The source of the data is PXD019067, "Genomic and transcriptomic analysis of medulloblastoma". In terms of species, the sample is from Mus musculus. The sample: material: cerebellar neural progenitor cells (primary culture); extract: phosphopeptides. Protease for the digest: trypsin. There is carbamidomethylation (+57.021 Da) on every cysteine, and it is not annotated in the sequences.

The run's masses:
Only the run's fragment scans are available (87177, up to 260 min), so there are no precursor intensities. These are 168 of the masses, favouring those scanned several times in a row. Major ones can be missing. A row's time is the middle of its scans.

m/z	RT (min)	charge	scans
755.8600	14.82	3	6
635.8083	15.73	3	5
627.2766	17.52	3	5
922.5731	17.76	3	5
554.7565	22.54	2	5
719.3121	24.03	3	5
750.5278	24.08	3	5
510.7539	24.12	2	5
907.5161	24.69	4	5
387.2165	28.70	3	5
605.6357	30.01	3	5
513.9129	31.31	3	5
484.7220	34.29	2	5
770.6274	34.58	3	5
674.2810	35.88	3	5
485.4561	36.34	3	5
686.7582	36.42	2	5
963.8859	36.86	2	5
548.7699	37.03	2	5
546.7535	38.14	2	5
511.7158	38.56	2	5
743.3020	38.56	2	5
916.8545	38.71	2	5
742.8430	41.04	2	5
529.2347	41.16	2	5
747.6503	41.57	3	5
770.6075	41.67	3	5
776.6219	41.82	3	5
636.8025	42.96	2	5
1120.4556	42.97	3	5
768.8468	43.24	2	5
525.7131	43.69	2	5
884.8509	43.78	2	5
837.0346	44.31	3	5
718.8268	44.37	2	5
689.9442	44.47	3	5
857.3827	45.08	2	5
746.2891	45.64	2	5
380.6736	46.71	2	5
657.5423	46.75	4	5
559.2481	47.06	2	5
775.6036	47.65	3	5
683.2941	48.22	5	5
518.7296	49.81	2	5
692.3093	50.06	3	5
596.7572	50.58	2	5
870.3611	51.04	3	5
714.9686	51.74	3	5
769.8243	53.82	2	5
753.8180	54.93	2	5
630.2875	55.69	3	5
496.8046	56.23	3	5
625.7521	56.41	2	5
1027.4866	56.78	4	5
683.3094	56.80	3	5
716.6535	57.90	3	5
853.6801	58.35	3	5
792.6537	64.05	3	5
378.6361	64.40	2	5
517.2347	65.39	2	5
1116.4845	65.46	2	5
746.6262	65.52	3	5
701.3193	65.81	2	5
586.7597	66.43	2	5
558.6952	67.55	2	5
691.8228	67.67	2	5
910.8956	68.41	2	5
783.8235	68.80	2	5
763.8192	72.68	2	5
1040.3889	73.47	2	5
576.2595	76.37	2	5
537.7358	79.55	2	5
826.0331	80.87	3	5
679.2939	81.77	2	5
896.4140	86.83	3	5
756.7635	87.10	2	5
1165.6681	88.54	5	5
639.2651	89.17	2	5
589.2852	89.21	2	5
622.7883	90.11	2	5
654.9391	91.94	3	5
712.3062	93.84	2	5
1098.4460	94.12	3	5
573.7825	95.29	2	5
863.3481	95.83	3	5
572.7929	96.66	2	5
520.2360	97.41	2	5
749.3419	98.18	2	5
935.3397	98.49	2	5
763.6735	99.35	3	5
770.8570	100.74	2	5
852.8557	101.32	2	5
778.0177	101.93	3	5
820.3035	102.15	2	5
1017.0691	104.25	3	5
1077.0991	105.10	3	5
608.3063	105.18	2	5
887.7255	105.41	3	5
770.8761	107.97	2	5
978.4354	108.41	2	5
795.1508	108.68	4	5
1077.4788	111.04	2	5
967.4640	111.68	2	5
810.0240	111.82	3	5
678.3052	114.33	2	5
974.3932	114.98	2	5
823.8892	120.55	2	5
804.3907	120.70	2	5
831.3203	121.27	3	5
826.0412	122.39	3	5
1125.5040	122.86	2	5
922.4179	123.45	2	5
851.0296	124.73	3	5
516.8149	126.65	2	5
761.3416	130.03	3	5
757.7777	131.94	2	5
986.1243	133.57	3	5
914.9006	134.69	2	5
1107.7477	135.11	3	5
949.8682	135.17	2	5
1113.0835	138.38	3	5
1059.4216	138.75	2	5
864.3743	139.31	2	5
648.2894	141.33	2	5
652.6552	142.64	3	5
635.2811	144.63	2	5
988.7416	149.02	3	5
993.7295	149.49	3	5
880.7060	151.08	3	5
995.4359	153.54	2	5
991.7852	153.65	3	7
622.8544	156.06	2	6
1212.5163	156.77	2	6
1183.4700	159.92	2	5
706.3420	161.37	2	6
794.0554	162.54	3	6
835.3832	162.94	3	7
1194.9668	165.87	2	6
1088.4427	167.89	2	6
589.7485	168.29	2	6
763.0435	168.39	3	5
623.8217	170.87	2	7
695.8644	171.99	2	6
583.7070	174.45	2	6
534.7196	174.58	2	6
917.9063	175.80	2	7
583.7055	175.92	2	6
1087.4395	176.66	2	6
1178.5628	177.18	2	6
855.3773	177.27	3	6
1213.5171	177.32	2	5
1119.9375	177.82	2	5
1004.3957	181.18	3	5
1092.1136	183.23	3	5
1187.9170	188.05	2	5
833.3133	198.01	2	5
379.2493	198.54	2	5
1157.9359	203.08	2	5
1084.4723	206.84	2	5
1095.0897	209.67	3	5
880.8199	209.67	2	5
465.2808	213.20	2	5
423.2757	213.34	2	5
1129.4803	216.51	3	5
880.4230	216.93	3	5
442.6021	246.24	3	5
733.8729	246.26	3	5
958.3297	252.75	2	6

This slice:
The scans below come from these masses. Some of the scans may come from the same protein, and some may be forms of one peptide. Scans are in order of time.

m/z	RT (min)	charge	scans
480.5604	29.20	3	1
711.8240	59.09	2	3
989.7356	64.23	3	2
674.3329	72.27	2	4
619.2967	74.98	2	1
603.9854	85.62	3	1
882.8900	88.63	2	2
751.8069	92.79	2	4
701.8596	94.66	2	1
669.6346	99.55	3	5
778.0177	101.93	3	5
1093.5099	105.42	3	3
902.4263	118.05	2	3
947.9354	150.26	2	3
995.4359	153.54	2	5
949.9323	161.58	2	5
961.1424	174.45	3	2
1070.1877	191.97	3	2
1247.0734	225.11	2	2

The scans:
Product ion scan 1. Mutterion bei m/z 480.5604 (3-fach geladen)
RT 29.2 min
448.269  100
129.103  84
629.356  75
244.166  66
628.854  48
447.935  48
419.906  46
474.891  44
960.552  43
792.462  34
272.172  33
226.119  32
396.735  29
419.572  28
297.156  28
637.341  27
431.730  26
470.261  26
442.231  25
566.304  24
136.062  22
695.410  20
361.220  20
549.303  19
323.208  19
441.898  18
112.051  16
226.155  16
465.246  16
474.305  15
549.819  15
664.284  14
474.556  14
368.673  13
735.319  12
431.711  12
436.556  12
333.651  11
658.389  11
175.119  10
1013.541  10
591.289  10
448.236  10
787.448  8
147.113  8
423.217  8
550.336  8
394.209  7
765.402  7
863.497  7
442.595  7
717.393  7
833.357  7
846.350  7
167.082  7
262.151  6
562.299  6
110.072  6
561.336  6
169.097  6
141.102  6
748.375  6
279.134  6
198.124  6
Call: QGSGRES[+79.9663]PSLVSR (moderate); QGS[+79.9663]GRESPSLVSR (very low)
Source protein: Ataxin-2-like protein (Atxn2l, Q7TQH0)
Peak labels for the first candidate: 175.119 (y1); 262.151 (y2); 361.220 (y3); 474.305 (y4); 474.556 (precursor-H2O(3+)); 561.336 (y5); 658.389 (y6)

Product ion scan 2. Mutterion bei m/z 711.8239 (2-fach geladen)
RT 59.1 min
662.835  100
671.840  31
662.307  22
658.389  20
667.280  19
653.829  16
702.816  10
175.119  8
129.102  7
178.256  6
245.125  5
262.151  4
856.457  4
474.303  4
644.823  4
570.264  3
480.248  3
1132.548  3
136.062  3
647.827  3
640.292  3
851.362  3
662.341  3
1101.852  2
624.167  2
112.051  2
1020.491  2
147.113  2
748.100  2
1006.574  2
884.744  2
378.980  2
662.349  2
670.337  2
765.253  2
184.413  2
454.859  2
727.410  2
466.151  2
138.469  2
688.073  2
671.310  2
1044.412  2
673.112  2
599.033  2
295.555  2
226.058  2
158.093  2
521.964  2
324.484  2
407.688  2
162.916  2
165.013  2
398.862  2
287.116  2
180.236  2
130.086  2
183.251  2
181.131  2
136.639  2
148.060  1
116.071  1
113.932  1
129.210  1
Call: [-17.0265]-QGSGRES[+79.9663]PSLVSR (very high)
Source protein: Ataxin-2-like protein (Atxn2l, Q7TQH0)
Peak labels: 158.093 (y1-NH3); 175.119 (y1); 245.125 (y2-NH3); 262.151 (y2); 474.303 (y4); 658.389 (y6); 662.835 (precursor-H3PO4(2+)); 667.280 (b7-H3PO4); 702.816 (precursor-H2O(2+)); 727.410 (y7-H3PO4); 765.253 (b7); 851.362 (b9-H3PO4); 856.457 (y8-H3PO4); 1044.412 (b10-H2O)

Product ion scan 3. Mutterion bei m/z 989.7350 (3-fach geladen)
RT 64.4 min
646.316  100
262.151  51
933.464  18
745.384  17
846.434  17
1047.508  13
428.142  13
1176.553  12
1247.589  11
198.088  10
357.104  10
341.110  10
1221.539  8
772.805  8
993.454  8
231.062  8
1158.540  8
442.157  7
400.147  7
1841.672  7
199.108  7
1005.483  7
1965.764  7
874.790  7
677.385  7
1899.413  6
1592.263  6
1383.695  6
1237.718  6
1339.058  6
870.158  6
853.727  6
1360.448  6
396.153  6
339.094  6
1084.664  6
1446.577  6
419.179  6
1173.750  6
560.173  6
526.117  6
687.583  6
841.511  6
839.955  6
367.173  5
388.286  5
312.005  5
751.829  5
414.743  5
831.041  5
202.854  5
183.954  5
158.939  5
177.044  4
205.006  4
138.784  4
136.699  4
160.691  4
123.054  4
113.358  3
Call: DDS[+79.9663]GAEDNVDTHQQQAENSTVPTADSR (high)
Source protein: RING finger and SPRY domain-containing protein 1 (Rspry1, Q8BVR6)
Peak labels: 199.108 (internal-PT); 231.062 (b2); 262.151 (y2); 357.104 (b4-H3PO4); 367.173 (internal-THQ); 428.142 (b5-H3PO4); 526.117 (b5); 646.316 (y6); 745.384 (y7); 846.434 (y8); 933.464 (y9); 1047.508 (y10); 1158.540 (y11-H2O); 1176.553 (y11); 1221.539 (y22(2+)); 1247.589 (y12)

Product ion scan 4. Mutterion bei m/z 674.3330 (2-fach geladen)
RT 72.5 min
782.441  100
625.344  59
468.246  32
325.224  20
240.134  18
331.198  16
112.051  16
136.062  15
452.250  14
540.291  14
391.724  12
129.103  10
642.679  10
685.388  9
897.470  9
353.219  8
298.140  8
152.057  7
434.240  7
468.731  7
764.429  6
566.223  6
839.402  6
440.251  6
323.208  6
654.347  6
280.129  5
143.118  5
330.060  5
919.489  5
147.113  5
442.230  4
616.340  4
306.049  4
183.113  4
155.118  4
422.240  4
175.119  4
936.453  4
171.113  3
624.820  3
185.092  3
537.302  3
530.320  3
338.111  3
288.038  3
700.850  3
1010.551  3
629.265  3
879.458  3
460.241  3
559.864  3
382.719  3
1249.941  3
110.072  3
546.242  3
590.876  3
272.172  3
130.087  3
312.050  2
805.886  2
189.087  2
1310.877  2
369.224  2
Call: GLS[+79.9663]LDPPKEPSK (very high)
Source protein: Multivesicular body subunit 12A (Mvb12a, Q78HU3)
Peak labels: 129.103 (y1-H2O); 130.087 (y1-NH3); 143.118 (a2); 147.113 (y1); 171.113 (b2); 185.092 (internal-PS); 240.134 (b3-H3PO4); 323.208 (internal-PPK); 331.198 (y3); 338.111 (b3); 353.219 (b4-H3PO4); 382.719 (y7-H2O(2+)); 391.724 (y7(2+)); 442.230 (y4-H2O); 452.250 (internal-PPKE); 460.241 (y4); 468.246 (b5-H3PO4); 540.291 (y10-H3PO4(2+)); 566.223 (b5); 625.344 (precursor-H3PO4(2+)); 685.388 (y6); 764.429 (y7-H2O); 782.441 (y7); 879.458 (y8-H2O); 897.470 (y8); 919.489 (b9-H3PO4); 1010.551 (y9)

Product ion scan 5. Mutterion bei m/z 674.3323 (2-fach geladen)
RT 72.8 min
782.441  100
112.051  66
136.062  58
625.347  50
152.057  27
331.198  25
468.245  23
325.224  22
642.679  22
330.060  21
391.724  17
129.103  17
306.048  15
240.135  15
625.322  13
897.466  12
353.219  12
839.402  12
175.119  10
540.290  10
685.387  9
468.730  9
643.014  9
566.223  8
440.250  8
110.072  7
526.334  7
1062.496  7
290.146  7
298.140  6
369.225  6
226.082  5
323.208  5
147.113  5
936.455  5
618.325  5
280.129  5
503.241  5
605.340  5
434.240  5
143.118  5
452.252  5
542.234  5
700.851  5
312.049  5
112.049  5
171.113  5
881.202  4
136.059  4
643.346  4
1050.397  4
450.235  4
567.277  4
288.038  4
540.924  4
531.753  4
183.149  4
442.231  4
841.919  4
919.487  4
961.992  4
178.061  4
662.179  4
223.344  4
Same precursor as scan 4 and at about the same time. The peaks in common include that scan's b2, b5, y1, y3, y6, y7, y7(2+) and y8.
Call: GLS[+79.9663]LDPPKEPSK (very high)
Source protein: Multivesicular body subunit 12A (Mvb12a, Q78HU3)
Peak labels: 129.103 (y1-H2O); 143.118 (a2); 147.113 (y1); 171.113 (b2); 240.135 (b3-H3PO4); 323.208 (internal-PPK); 331.198 (y3); 353.219 (b4-H3PO4); 391.724 (y7(2+)); 442.231 (y4-H2O); 452.252 (internal-PPKE); 468.245 (b5-H3PO4); 540.290 (y10-H3PO4(2+)); 566.223 (b5); 625.347 (precursor-H3PO4(2+)); 685.387 (y6); 782.441 (y7); 897.466 (y8); 919.487 (b9-H3PO4)

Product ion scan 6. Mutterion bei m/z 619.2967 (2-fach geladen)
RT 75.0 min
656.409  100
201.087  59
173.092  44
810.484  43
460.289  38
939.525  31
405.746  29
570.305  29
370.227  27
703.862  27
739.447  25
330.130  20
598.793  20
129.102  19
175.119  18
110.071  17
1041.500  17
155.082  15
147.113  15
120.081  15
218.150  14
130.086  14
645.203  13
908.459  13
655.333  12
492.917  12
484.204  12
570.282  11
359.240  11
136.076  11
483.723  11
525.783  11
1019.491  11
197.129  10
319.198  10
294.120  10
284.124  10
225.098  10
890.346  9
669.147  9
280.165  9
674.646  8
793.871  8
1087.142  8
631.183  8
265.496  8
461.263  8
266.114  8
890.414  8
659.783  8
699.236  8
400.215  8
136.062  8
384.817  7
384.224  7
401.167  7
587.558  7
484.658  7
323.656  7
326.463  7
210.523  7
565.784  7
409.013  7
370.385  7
Call: AEEAT[+79.9663]PVTALR (very high)
Source protein: Band 4.1-like protein 3 (Epb41l3, Q9WV92)
Peak labels: 173.092 (a2); 175.119 (y1); 197.129 (internal-PV); 201.087 (b2); 330.130 (b3); 359.240 (y3); 370.227 (y7-H3PO4(2+)); 401.167 (b4); 405.746 (y8-H3PO4(2+)); 460.289 (y4); 484.204 (b5-H3PO4); 570.305 (precursor-H3PO4(2+)); 656.409 (y6); 739.447 (y7-H3PO4); 810.484 (y8-H3PO4); 908.459 (y8); 939.525 (y9-H3PO4); 1019.491 (y9-H2O)

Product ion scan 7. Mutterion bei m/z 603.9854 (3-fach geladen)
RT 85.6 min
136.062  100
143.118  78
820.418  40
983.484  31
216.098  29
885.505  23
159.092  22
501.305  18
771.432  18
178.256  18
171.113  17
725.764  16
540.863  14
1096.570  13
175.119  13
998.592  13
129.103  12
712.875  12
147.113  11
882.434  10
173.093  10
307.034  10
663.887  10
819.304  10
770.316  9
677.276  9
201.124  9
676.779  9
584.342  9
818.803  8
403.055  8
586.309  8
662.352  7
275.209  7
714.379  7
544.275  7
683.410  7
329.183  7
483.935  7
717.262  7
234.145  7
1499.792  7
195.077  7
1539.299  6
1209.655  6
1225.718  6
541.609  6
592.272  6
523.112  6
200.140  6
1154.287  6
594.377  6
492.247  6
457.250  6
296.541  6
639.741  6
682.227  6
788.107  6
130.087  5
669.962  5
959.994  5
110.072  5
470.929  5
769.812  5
Call: GISQTNLITTVT[+79.9663]PEKK (very high)
Source protein: Band 4.1-like protein 3 (Epb41l3, Q9WV92)
Peak labels: 129.103 (y1-H2O); 130.087 (y1-NH3); 143.118 (a2); 147.113 (y1); 171.113 (b2); 201.124 (internal-IS); 216.098 (internal-SQ); 275.209 (y2); 329.183 (internal-ISQ); 492.247 (y8(2+)); 501.305 (y4); 584.342 (y5-H3PO4); 662.352 (y11(2+)); 663.887 (y12-H3PO4(2+)); 683.410 (y6-H3PO4); 712.875 (y12(2+)); 714.379 (b7); 771.432 (y14-H3PO4(2+)); 820.418 (y14(2+)); 882.434 (y7); 885.505 (y8-H3PO4); 983.484 (y8); 998.592 (y9-H3PO4); 1096.570 (y9); 1209.655 (y10); 1225.718 (y11-H3PO4)

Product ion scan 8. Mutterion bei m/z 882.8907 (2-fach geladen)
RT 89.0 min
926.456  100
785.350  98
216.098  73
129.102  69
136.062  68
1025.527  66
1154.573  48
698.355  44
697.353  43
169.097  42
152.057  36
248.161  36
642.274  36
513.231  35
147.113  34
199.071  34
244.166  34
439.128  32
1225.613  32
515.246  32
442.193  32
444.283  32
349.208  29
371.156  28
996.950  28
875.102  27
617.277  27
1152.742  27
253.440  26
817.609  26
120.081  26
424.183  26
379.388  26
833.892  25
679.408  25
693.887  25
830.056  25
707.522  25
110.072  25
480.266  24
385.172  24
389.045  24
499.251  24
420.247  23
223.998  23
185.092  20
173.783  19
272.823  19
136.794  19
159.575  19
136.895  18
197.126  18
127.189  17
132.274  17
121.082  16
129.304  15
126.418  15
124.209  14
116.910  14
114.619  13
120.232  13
Call: DSVS[+79.9663]AAEVGTGQYATTK (moderate); DS[+79.9663]VSAAEVGTGQYATTK (very low)
Source protein: Band 4.1-like protein 3 (Epb41l3, Q9WV92)
Peak labels for the first candidate: 129.102 (y1-H2O); 147.113 (y1); 216.098 (internal-GTG); 248.161 (y2); 349.208 (y3); 371.156 (b4-H3PO4); 420.247 (y4); 442.193 (b5-H3PO4); 513.231 (b6-H3PO4); 642.274 (b7-H3PO4); 833.892 (precursor-H3PO4(2+)); 926.456 (y9); 1025.527 (y10); 1154.573 (y11); 1225.613 (y12)

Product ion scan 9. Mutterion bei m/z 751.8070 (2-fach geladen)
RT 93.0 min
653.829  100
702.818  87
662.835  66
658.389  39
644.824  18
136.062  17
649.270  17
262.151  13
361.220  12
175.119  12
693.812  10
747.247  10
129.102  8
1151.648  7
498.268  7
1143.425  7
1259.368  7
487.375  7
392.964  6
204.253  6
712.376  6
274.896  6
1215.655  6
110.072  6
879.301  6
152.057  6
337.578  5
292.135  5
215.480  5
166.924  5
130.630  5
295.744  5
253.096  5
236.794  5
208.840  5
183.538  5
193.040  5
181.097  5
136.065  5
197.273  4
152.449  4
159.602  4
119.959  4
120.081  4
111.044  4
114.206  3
Against scan 2, the neutral mass is about 79.97 Da heavier. The peaks in common include that scan's y1, y2 and y6.
Call: [-17.0265]-QGS[+79.9663]GRES[+79.9663]PSLVSR (high)
Source protein: Ataxin-2-like protein (Atxn2l, Q7TQH0)
Peak labels: 175.119 (y1); 262.151 (y2); 361.220 (y3); 658.389 (y6); 702.818 (precursor-H3PO4(2+)); 747.247 (b7-H3PO4)

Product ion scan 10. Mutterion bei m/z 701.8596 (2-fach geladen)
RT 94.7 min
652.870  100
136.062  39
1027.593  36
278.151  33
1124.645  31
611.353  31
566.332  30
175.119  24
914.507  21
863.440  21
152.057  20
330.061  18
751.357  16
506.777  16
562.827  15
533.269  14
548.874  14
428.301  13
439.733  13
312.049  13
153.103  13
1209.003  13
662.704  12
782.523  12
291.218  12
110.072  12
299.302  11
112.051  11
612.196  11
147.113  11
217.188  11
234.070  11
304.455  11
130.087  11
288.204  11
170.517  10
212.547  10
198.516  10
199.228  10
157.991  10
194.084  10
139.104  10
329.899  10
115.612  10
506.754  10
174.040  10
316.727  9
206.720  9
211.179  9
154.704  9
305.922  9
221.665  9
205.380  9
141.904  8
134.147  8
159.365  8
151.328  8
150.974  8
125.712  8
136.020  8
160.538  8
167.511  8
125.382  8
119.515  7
Call: T[+79.9663]PPLQQSPSVIR (very high)
Source protein: DENN domain-containing protein 5A (Dennd5a, Q6PAL8)
Peak labels: 175.119 (y1); 278.151 (b3-H3PO4); 288.204 (y2); 562.827 (y10(2+)); 611.353 (y11(2+)); 652.870 (precursor-H3PO4(2+)); 914.507 (y8); 1027.593 (y9); 1124.645 (y10)

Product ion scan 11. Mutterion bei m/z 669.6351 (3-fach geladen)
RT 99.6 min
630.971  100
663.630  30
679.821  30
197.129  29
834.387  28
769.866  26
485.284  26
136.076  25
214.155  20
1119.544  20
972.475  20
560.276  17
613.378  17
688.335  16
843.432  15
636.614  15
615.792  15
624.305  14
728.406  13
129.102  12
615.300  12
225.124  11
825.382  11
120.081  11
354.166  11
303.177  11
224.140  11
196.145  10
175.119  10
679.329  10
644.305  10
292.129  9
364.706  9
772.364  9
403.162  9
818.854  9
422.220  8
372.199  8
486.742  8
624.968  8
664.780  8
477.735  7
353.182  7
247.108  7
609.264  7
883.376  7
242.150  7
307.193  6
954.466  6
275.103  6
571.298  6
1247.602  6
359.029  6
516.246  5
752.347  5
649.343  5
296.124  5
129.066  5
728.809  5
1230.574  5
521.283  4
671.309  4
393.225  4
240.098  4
Call: QLEYQQFEDDKLS[+79.9663]QR (very high)
Source protein: Band 4.1-like protein 3 (Epb41l3, Q9WV92)
Peak labels: 120.081 (immonium F); 136.076 (immonium Y); 175.119 (y1); 214.155 (a2); 224.140 (b2-H2O); 225.124 (b2-NH3); 242.150 (b2); 292.129 (internal-YQ); 303.177 (y2); 307.193 (y5-H3PO4(2+)); 353.182 (b3-H2O); 354.166 (b3-NH3); 364.706 (y6-H3PO4(2+)); 372.199 (y3-H3PO4); 422.220 (y7-H3PO4(2+)); 485.284 (y4-H3PO4); 486.742 (y8-H3PO4(2+)); 516.246 (b4-H2O); 560.276 (y9-H3PO4(2+)); 609.264 (y9(2+)); 613.378 (y5-H3PO4); 624.305 (y10-H3PO4(2+)); 644.305 (b5-H2O); 663.630 (precursor-H2O(3+)); 664.780 (y10-NH3(2+)); 688.335 (y11-H3PO4(2+)); 728.406 (y6-H3PO4); 728.809 (y11-NH3(2+)); 769.866 (y12-H3PO4(2+)); 772.364 (b6-H2O); 818.854 (y12(2+)); 834.387 (y13-H3PO4(2+)); 843.432 (y7-H3PO4); 883.376 (y13(2+)); 972.475 (y8-H3PO4); 1119.544 (y9-H3PO4); 1247.602 (y10-H3PO4)

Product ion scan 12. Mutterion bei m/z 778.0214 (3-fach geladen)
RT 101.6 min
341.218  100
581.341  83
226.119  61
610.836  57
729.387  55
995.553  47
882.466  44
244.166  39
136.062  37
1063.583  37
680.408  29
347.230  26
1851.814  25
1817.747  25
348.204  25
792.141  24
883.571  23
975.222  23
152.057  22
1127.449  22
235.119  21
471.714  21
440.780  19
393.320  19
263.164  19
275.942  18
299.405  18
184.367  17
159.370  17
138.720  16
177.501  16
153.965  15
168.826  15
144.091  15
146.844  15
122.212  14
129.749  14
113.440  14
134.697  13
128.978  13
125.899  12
Call: LNS[+79.9663]QESDEEPQISDVPHISK (low); LNSQES[+79.9663]DEEPQISDVPHISK (very low)
Source protein: Microtubule-actin cross-linking factor 1, isoforms 1/2/3/4 (Macf1, Q9QXZ0)
Peak labels for the first candidate: 347.230 (y3); 348.204 (internal-PHI); 581.341 (y5); 610.836 (y11(2+)); 680.408 (y6); 882.466 (y8); 995.553 (y9)

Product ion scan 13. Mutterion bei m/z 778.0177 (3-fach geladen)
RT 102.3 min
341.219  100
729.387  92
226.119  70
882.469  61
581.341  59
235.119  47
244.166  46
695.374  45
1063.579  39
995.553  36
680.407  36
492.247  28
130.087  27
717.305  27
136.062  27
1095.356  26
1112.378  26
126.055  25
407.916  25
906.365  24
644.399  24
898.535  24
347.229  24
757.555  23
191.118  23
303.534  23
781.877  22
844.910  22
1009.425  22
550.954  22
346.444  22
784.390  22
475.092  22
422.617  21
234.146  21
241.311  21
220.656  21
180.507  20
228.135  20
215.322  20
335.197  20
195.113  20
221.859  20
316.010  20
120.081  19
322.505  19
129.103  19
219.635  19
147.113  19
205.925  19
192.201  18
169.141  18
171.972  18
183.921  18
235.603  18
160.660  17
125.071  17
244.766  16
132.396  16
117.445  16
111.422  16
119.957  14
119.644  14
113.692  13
Call: LNS[+79.9663]QESDEEPQISDVPHISK (low); LNSQES[+79.9663]DEEPQISDVPHISK (very low)
Source protein: Microtubule-actin cross-linking factor 1, isoforms 1/2/3/4 (Macf1, Q9QXZ0)
Peak labels for the first candidate: 129.103 (y1-H2O); 130.087 (y1-NH3); 147.113 (y1); 228.135 (b2); 234.146 (y2); 347.229 (y3); 581.341 (y5); 680.407 (y6); 882.469 (y8); 995.553 (y9); 1095.356 (b9-NH3); 1112.378 (b9)

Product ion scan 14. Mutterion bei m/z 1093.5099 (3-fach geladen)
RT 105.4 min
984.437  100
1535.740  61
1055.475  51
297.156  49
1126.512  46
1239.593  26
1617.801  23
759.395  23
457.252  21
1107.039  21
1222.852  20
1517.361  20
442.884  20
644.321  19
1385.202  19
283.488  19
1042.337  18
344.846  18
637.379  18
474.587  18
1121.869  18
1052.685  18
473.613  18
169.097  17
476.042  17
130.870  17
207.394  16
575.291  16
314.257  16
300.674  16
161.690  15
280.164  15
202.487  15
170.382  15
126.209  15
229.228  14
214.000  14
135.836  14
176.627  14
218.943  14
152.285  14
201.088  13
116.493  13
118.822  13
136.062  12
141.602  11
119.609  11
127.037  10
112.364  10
Call: VAAS[+79.9663]PRPGAEEQAEAQAPAQLAAPEDADAGGPR (low)
Source protein: General transcription factor 3C polypeptide 1 (Gtf3c1, Q8K284), if the peptide is right
Peak labels: 297.156 (internal-QAP); 457.252 (y5); 984.437 (y10); 1055.475 (y11); 1126.512 (y12); 1239.593 (y13); 1535.740 (y16)

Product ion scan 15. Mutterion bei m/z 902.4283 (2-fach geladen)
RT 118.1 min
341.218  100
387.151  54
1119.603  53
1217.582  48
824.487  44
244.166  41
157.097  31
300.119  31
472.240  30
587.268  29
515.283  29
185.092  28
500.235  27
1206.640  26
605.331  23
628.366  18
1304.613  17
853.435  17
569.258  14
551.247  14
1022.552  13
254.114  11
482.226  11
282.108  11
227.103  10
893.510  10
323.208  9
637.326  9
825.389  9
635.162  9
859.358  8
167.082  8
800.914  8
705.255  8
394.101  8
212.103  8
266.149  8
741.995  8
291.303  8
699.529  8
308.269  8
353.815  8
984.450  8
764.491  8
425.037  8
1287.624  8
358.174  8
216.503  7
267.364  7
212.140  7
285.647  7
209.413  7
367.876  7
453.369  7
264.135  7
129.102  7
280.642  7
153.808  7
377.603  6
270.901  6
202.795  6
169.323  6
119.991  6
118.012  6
Call: SPSDLSPES[+79.9663]PVLSSPPK (very high)
Source protein: Stathmin-3 (Stmn3, O70166)
Peak labels: 129.102 (y1-H2O); 157.097 (a2); 167.082 (b2-H2O); 185.092 (b2); 227.103 (internal-PE); 244.166 (y2); 254.114 (b3-H2O); 282.108 (internal-PSD-H2O); 300.119 (internal-PSD); 323.208 (y3-H2O); 341.218 (y3); 387.151 (b4); 394.101 (internal-PES[+79.9663]); 472.240 (a5); 482.226 (b5-H2O); 500.235 (b5); 515.283 (y5); 569.258 (b6-H2O); 587.268 (b6); 628.366 (y6); 824.487 (y8); 853.435 (precursor-H3PO4(2+)); 893.510 (y9-H3PO4); 1022.552 (y10-H3PO4); 1119.603 (y11-H3PO4); 1206.640 (y12-H3PO4); 1217.582 (y11); 1304.613 (y12)

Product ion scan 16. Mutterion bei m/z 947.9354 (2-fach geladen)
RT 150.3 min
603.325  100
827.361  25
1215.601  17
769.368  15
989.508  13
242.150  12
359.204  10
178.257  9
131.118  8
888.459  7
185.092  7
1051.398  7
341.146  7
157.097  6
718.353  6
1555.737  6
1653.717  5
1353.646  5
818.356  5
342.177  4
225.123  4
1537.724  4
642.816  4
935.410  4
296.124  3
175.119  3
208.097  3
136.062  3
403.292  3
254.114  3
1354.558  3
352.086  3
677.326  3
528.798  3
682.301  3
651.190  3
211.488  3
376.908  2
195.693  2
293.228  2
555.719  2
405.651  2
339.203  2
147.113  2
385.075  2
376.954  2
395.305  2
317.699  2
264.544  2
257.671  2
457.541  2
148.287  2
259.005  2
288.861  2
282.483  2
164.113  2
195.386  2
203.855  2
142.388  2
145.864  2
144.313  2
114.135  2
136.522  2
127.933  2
Call: LQPSSS[+79.9663]PETGLDPFPSR (high)
Source protein: Ataxin-2-like protein (Atxn2l, Q7TQH0)
Peak labels: 157.097 (internal-PS-CO); 175.119 (y1); 185.092 (internal-PS); 225.123 (b2-NH3); 242.150 (b2); 339.203 (b3); 342.177 (y3-NH3); 359.204 (y3); 603.325 (y5); 642.816 (y12-H3PO4(2+)); 718.353 (y6); 818.356 (y15-H2O(2+)); 827.361 (y15(2+)); 888.459 (y8); 989.508 (y9); 1215.601 (y11); 1555.737 (y15-H3PO4); 1653.717 (y15)

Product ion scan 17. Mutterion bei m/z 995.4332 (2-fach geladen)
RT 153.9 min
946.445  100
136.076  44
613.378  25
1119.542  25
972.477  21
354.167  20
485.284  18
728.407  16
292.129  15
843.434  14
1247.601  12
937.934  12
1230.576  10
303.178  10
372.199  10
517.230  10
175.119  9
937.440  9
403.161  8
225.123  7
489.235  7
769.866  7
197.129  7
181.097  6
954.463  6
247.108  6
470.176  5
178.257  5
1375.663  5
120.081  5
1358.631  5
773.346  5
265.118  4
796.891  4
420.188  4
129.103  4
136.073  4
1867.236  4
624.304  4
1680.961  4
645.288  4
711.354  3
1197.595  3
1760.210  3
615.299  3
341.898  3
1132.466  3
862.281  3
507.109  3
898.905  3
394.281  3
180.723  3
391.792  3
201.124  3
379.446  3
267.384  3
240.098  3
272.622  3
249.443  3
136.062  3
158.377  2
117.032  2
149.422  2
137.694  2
Relative to scan 11, this peptide measures about 17.03 Da lighter. Recurring here: scan 11's y1 and y2. Shifted by that mass: scan 11's b2 to 225.123.
Call: [-17.0265]-QLEYQQFEDDKLS[+79.9663]QR (very high)
Source protein: Band 4.1-like protein 3 (Epb41l3, Q9WV92)
Peak labels: 120.081 (immonium F); 136.076 (immonium Y); 175.119 (y1); 197.129 (a2); 225.123 (b2); 292.129 (internal-YQ); 303.178 (y2); 354.167 (b3); 372.199 (y3-H3PO4); 420.188 (internal-YQQ); 470.176 (y3); 485.284 (y4-H3PO4); 489.235 (a4); 517.230 (b4); 613.378 (y5-H3PO4); 624.304 (y10-H3PO4(2+)); 645.288 (b5); 711.354 (y5); 728.407 (y6-H3PO4); 769.866 (y12-H3PO4(2+)); 773.346 (b6); 843.434 (y7-H3PO4); 946.445 (precursor-H3PO4(2+)); 972.477 (y8-H3PO4); 1119.542 (y9-H3PO4); 1247.601 (y10-H3PO4); 1375.663 (y11-H3PO4)

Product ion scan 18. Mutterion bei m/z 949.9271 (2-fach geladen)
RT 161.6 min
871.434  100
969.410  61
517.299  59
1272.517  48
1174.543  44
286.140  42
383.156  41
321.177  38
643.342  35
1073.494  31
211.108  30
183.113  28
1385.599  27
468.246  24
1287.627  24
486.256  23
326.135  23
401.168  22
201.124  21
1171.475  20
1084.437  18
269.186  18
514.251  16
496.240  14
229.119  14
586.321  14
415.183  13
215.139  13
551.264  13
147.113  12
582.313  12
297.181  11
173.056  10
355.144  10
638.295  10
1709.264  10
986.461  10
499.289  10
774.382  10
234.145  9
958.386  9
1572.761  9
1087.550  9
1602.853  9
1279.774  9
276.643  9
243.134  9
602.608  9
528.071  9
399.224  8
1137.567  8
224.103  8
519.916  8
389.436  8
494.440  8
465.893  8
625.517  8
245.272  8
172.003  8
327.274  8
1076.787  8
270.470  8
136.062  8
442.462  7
Call: EVDGLLTSDPMGS[+79.9663]PVSSK (very high)
Source protein: Ataxin-2-like protein (Atxn2l, Q7TQH0)
Peak labels: 147.113 (y1); 173.056 (internal-DG); 201.124 (a2); 211.108 (b2-H2O); 215.139 (internal-LT); 229.119 (b2); 234.145 (y2); 286.140 (internal-DGL); 321.177 (y3); 326.135 (b3-H2O); 383.156 (b4-H2O); 399.224 (internal-DGLL); 401.168 (b4); 486.256 (a5); 496.240 (b5-H2O); 499.289 (y5-H2O); 514.251 (b5); 517.299 (y5); 586.321 (y6-H3PO4); 643.342 (y7-H3PO4); 774.382 (y8-H3PO4); 871.434 (y9-H3PO4); 969.410 (y9); 986.461 (y10-H3PO4); 1073.494 (y11-H3PO4); 1084.437 (y10); 1171.475 (y11); 1174.543 (y12-H3PO4); 1272.517 (y12); 1287.627 (y13-H3PO4); 1385.599 (y13); 1572.761 (y16-H3PO4)

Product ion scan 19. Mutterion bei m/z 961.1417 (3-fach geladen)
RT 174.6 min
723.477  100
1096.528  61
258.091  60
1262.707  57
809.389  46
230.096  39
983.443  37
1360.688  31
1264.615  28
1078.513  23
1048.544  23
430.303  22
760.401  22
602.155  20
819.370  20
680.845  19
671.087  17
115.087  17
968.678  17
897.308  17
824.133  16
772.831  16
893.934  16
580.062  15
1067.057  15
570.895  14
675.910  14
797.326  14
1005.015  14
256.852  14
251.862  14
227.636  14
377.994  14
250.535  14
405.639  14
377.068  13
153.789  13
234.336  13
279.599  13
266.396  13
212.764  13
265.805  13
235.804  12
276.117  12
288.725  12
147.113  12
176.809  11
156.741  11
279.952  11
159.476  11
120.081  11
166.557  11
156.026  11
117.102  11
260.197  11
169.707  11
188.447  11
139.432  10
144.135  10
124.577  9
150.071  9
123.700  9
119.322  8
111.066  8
Call: AGVGGTEGPEQLPAPCPSQTGS[+79.9663]PPVGLIK (moderate); AGVGGTEGPEQLPAPCPSQT[+79.9663]GSPPVGLIK (very low)
Source protein: Ataxin-2-like protein (Atxn2l, Q7TQH0)
Peak labels for the first candidate: 147.113 (y1); 230.096 (internal-PC-CO); 258.091 (internal-PC); 260.197 (y2); 430.303 (y4); 680.845 (y13(2+)); 723.477 (y7); 760.401 (y15-H3PO4(2+)); 809.389 (y15(2+)); 983.443 (b11); 1048.544 (y10); 1096.528 (b12); 1262.707 (y13-H3PO4); 1264.615 (b14); 1360.688 (y13)

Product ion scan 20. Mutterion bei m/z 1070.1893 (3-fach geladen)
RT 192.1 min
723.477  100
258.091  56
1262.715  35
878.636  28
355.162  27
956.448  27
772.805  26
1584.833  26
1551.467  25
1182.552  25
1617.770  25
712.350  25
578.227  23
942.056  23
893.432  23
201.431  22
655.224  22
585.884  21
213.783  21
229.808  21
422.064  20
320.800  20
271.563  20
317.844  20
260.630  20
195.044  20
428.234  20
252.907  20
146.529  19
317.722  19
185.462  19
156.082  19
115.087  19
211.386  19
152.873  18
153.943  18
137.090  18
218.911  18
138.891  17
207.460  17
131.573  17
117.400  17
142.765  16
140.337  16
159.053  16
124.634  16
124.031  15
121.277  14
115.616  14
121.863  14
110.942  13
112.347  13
Call: VPMAGVGGTEGPEQLPAPCPSQTGS[+79.9663]PPVGLIK (low); VPMAGVGGTEGPEQLPAPCPSQT[+79.9663]GSPPVGLIK (very low); VPMAGVGGTEGPEQLPAPCPS[+79.9663]QTGSPPVGLIK (very low)
Source protein: Ataxin-2-like protein (Atxn2l, Q7TQH0), if the peptide is right
Peak labels for the first candidate: 355.162 (internal-PEQ); 723.477 (y7); 893.432 (y17(2+)); 956.448 (b11); 1182.552 (b13); 1262.715 (y13-H3PO4); 1617.770 (y15)

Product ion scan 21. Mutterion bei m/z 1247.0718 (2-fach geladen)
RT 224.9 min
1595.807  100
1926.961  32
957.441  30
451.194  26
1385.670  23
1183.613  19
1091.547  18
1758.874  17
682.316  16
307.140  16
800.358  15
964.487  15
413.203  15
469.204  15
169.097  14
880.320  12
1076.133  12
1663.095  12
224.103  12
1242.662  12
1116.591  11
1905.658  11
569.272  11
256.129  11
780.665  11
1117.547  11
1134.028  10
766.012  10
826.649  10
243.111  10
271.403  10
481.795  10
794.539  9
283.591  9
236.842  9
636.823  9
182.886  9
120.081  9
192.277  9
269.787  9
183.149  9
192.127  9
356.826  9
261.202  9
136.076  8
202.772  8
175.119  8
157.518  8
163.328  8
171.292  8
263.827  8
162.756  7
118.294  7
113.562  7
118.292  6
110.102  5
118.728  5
Call: SGS[+79.9663]PGTPAYPLSDLLFQSYQER (low); S[+79.9663]GSPGTPAYPLSDLLFQSYQER (very low)
Source protein: Coiled-coil domain-containing protein 97 (Ccdc97, Q9DBT3)
Peak labels for the first candidate: 120.081 (immonium F); 136.076 (immonium Y); 169.097 (internal-PA); 175.119 (y1); 256.129 (internal-PGT); 413.203 (internal-PLSD); 469.204 (b6-H3PO4); 682.316 (y5); 800.358 (b9-H3PO4); 880.320 (b9-H2O); 957.441 (y7); 1091.547 (y19(2+)); 1183.613 (y9); 1385.670 (y11); 1595.807 (y13); 1758.874 (y14); 1926.961 (y16)

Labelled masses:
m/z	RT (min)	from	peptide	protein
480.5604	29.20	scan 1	QGSGRES[+79.9663]PSLVSR (site uncertain)	Atxn2l
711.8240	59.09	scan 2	[-17.0265]-QGSGRES[+79.9663]PSLVSR	Atxn2l
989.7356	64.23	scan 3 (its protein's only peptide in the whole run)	DDS[+79.9663]GAEDNVDTHQQQAENSTVPTADSR	Rspry1 (rests on one peptide)
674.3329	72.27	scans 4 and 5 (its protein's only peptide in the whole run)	GLS[+79.9663]LDPPKEPSK	Mvb12a (rests on one peptide)
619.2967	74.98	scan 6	AEEAT[+79.9663]PVTALR	Epb41l3
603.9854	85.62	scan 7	GISQTNLITTVT[+79.9663]PEKK	Epb41l3
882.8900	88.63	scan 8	DSVS[+79.9663]AAEVGTGQYATTK (site uncertain)	Epb41l3
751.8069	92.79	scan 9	[-17.0265]-QGS[+79.9663]GRES[+79.9663]PSLVSR	Atxn2l
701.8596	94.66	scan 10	T[+79.9663]PPLQQSPSVIR	Dennd5a
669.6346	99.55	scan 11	QLEYQQFEDDKLS[+79.9663]QR	Epb41l3
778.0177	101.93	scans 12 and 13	LNS[+79.9663]QESDEEPQISDVPHISK (site uncertain)	Macf1
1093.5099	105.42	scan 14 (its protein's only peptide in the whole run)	VAAS[+79.9663]PRPGAEEQAEAQAPAQLAAPEDADAGGPR (uncertain)	Gtf3c1, if the peptide is right (rests on one peptide)
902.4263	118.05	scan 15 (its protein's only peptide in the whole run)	SPSDLSPES[+79.9663]PVLSSPPK	Stmn3 (rests on one peptide)
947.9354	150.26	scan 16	LQPSSS[+79.9663]PETGLDPFPSR	Atxn2l
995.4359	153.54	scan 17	[-17.0265]-QLEYQQFEDDKLS[+79.9663]QR	Epb41l3
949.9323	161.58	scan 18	EVDGLLTSDPMGS[+79.9663]PVSSK	Atxn2l
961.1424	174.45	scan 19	AGVGGTEGPEQLPAPCPSQTGS[+79.9663]PPVGLIK (site uncertain)	Atxn2l
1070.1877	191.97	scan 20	VPMAGVGGTEGPEQLPAPCPSQTGS[+79.9663]PPVGLIK (only a guess)	Atxn2l, if the peptide is right
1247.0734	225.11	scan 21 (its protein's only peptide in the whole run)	SGS[+79.9663]PGTPAYPLSDLLFQSYQER (site uncertain)	Ccdc97 (rests on one peptide)

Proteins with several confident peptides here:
- Scans 1, 2, 9, 16, 18 and 19: 4 peptides of Ataxin-2-like protein (Atxn2l, Q7TQH0). These scans cover residues 331-343, 557-573, 585-602 and 616-644 of its 1049 residues. Scan 20 may belong here too.
- Scans 6, 7, 8, 11 and 17: 4 peptides of Band 4.1-like protein 3 (Epb41l3, Q9WV92). These scans cover residues 84-98, 467-499 and 514-524 of its 929 residues.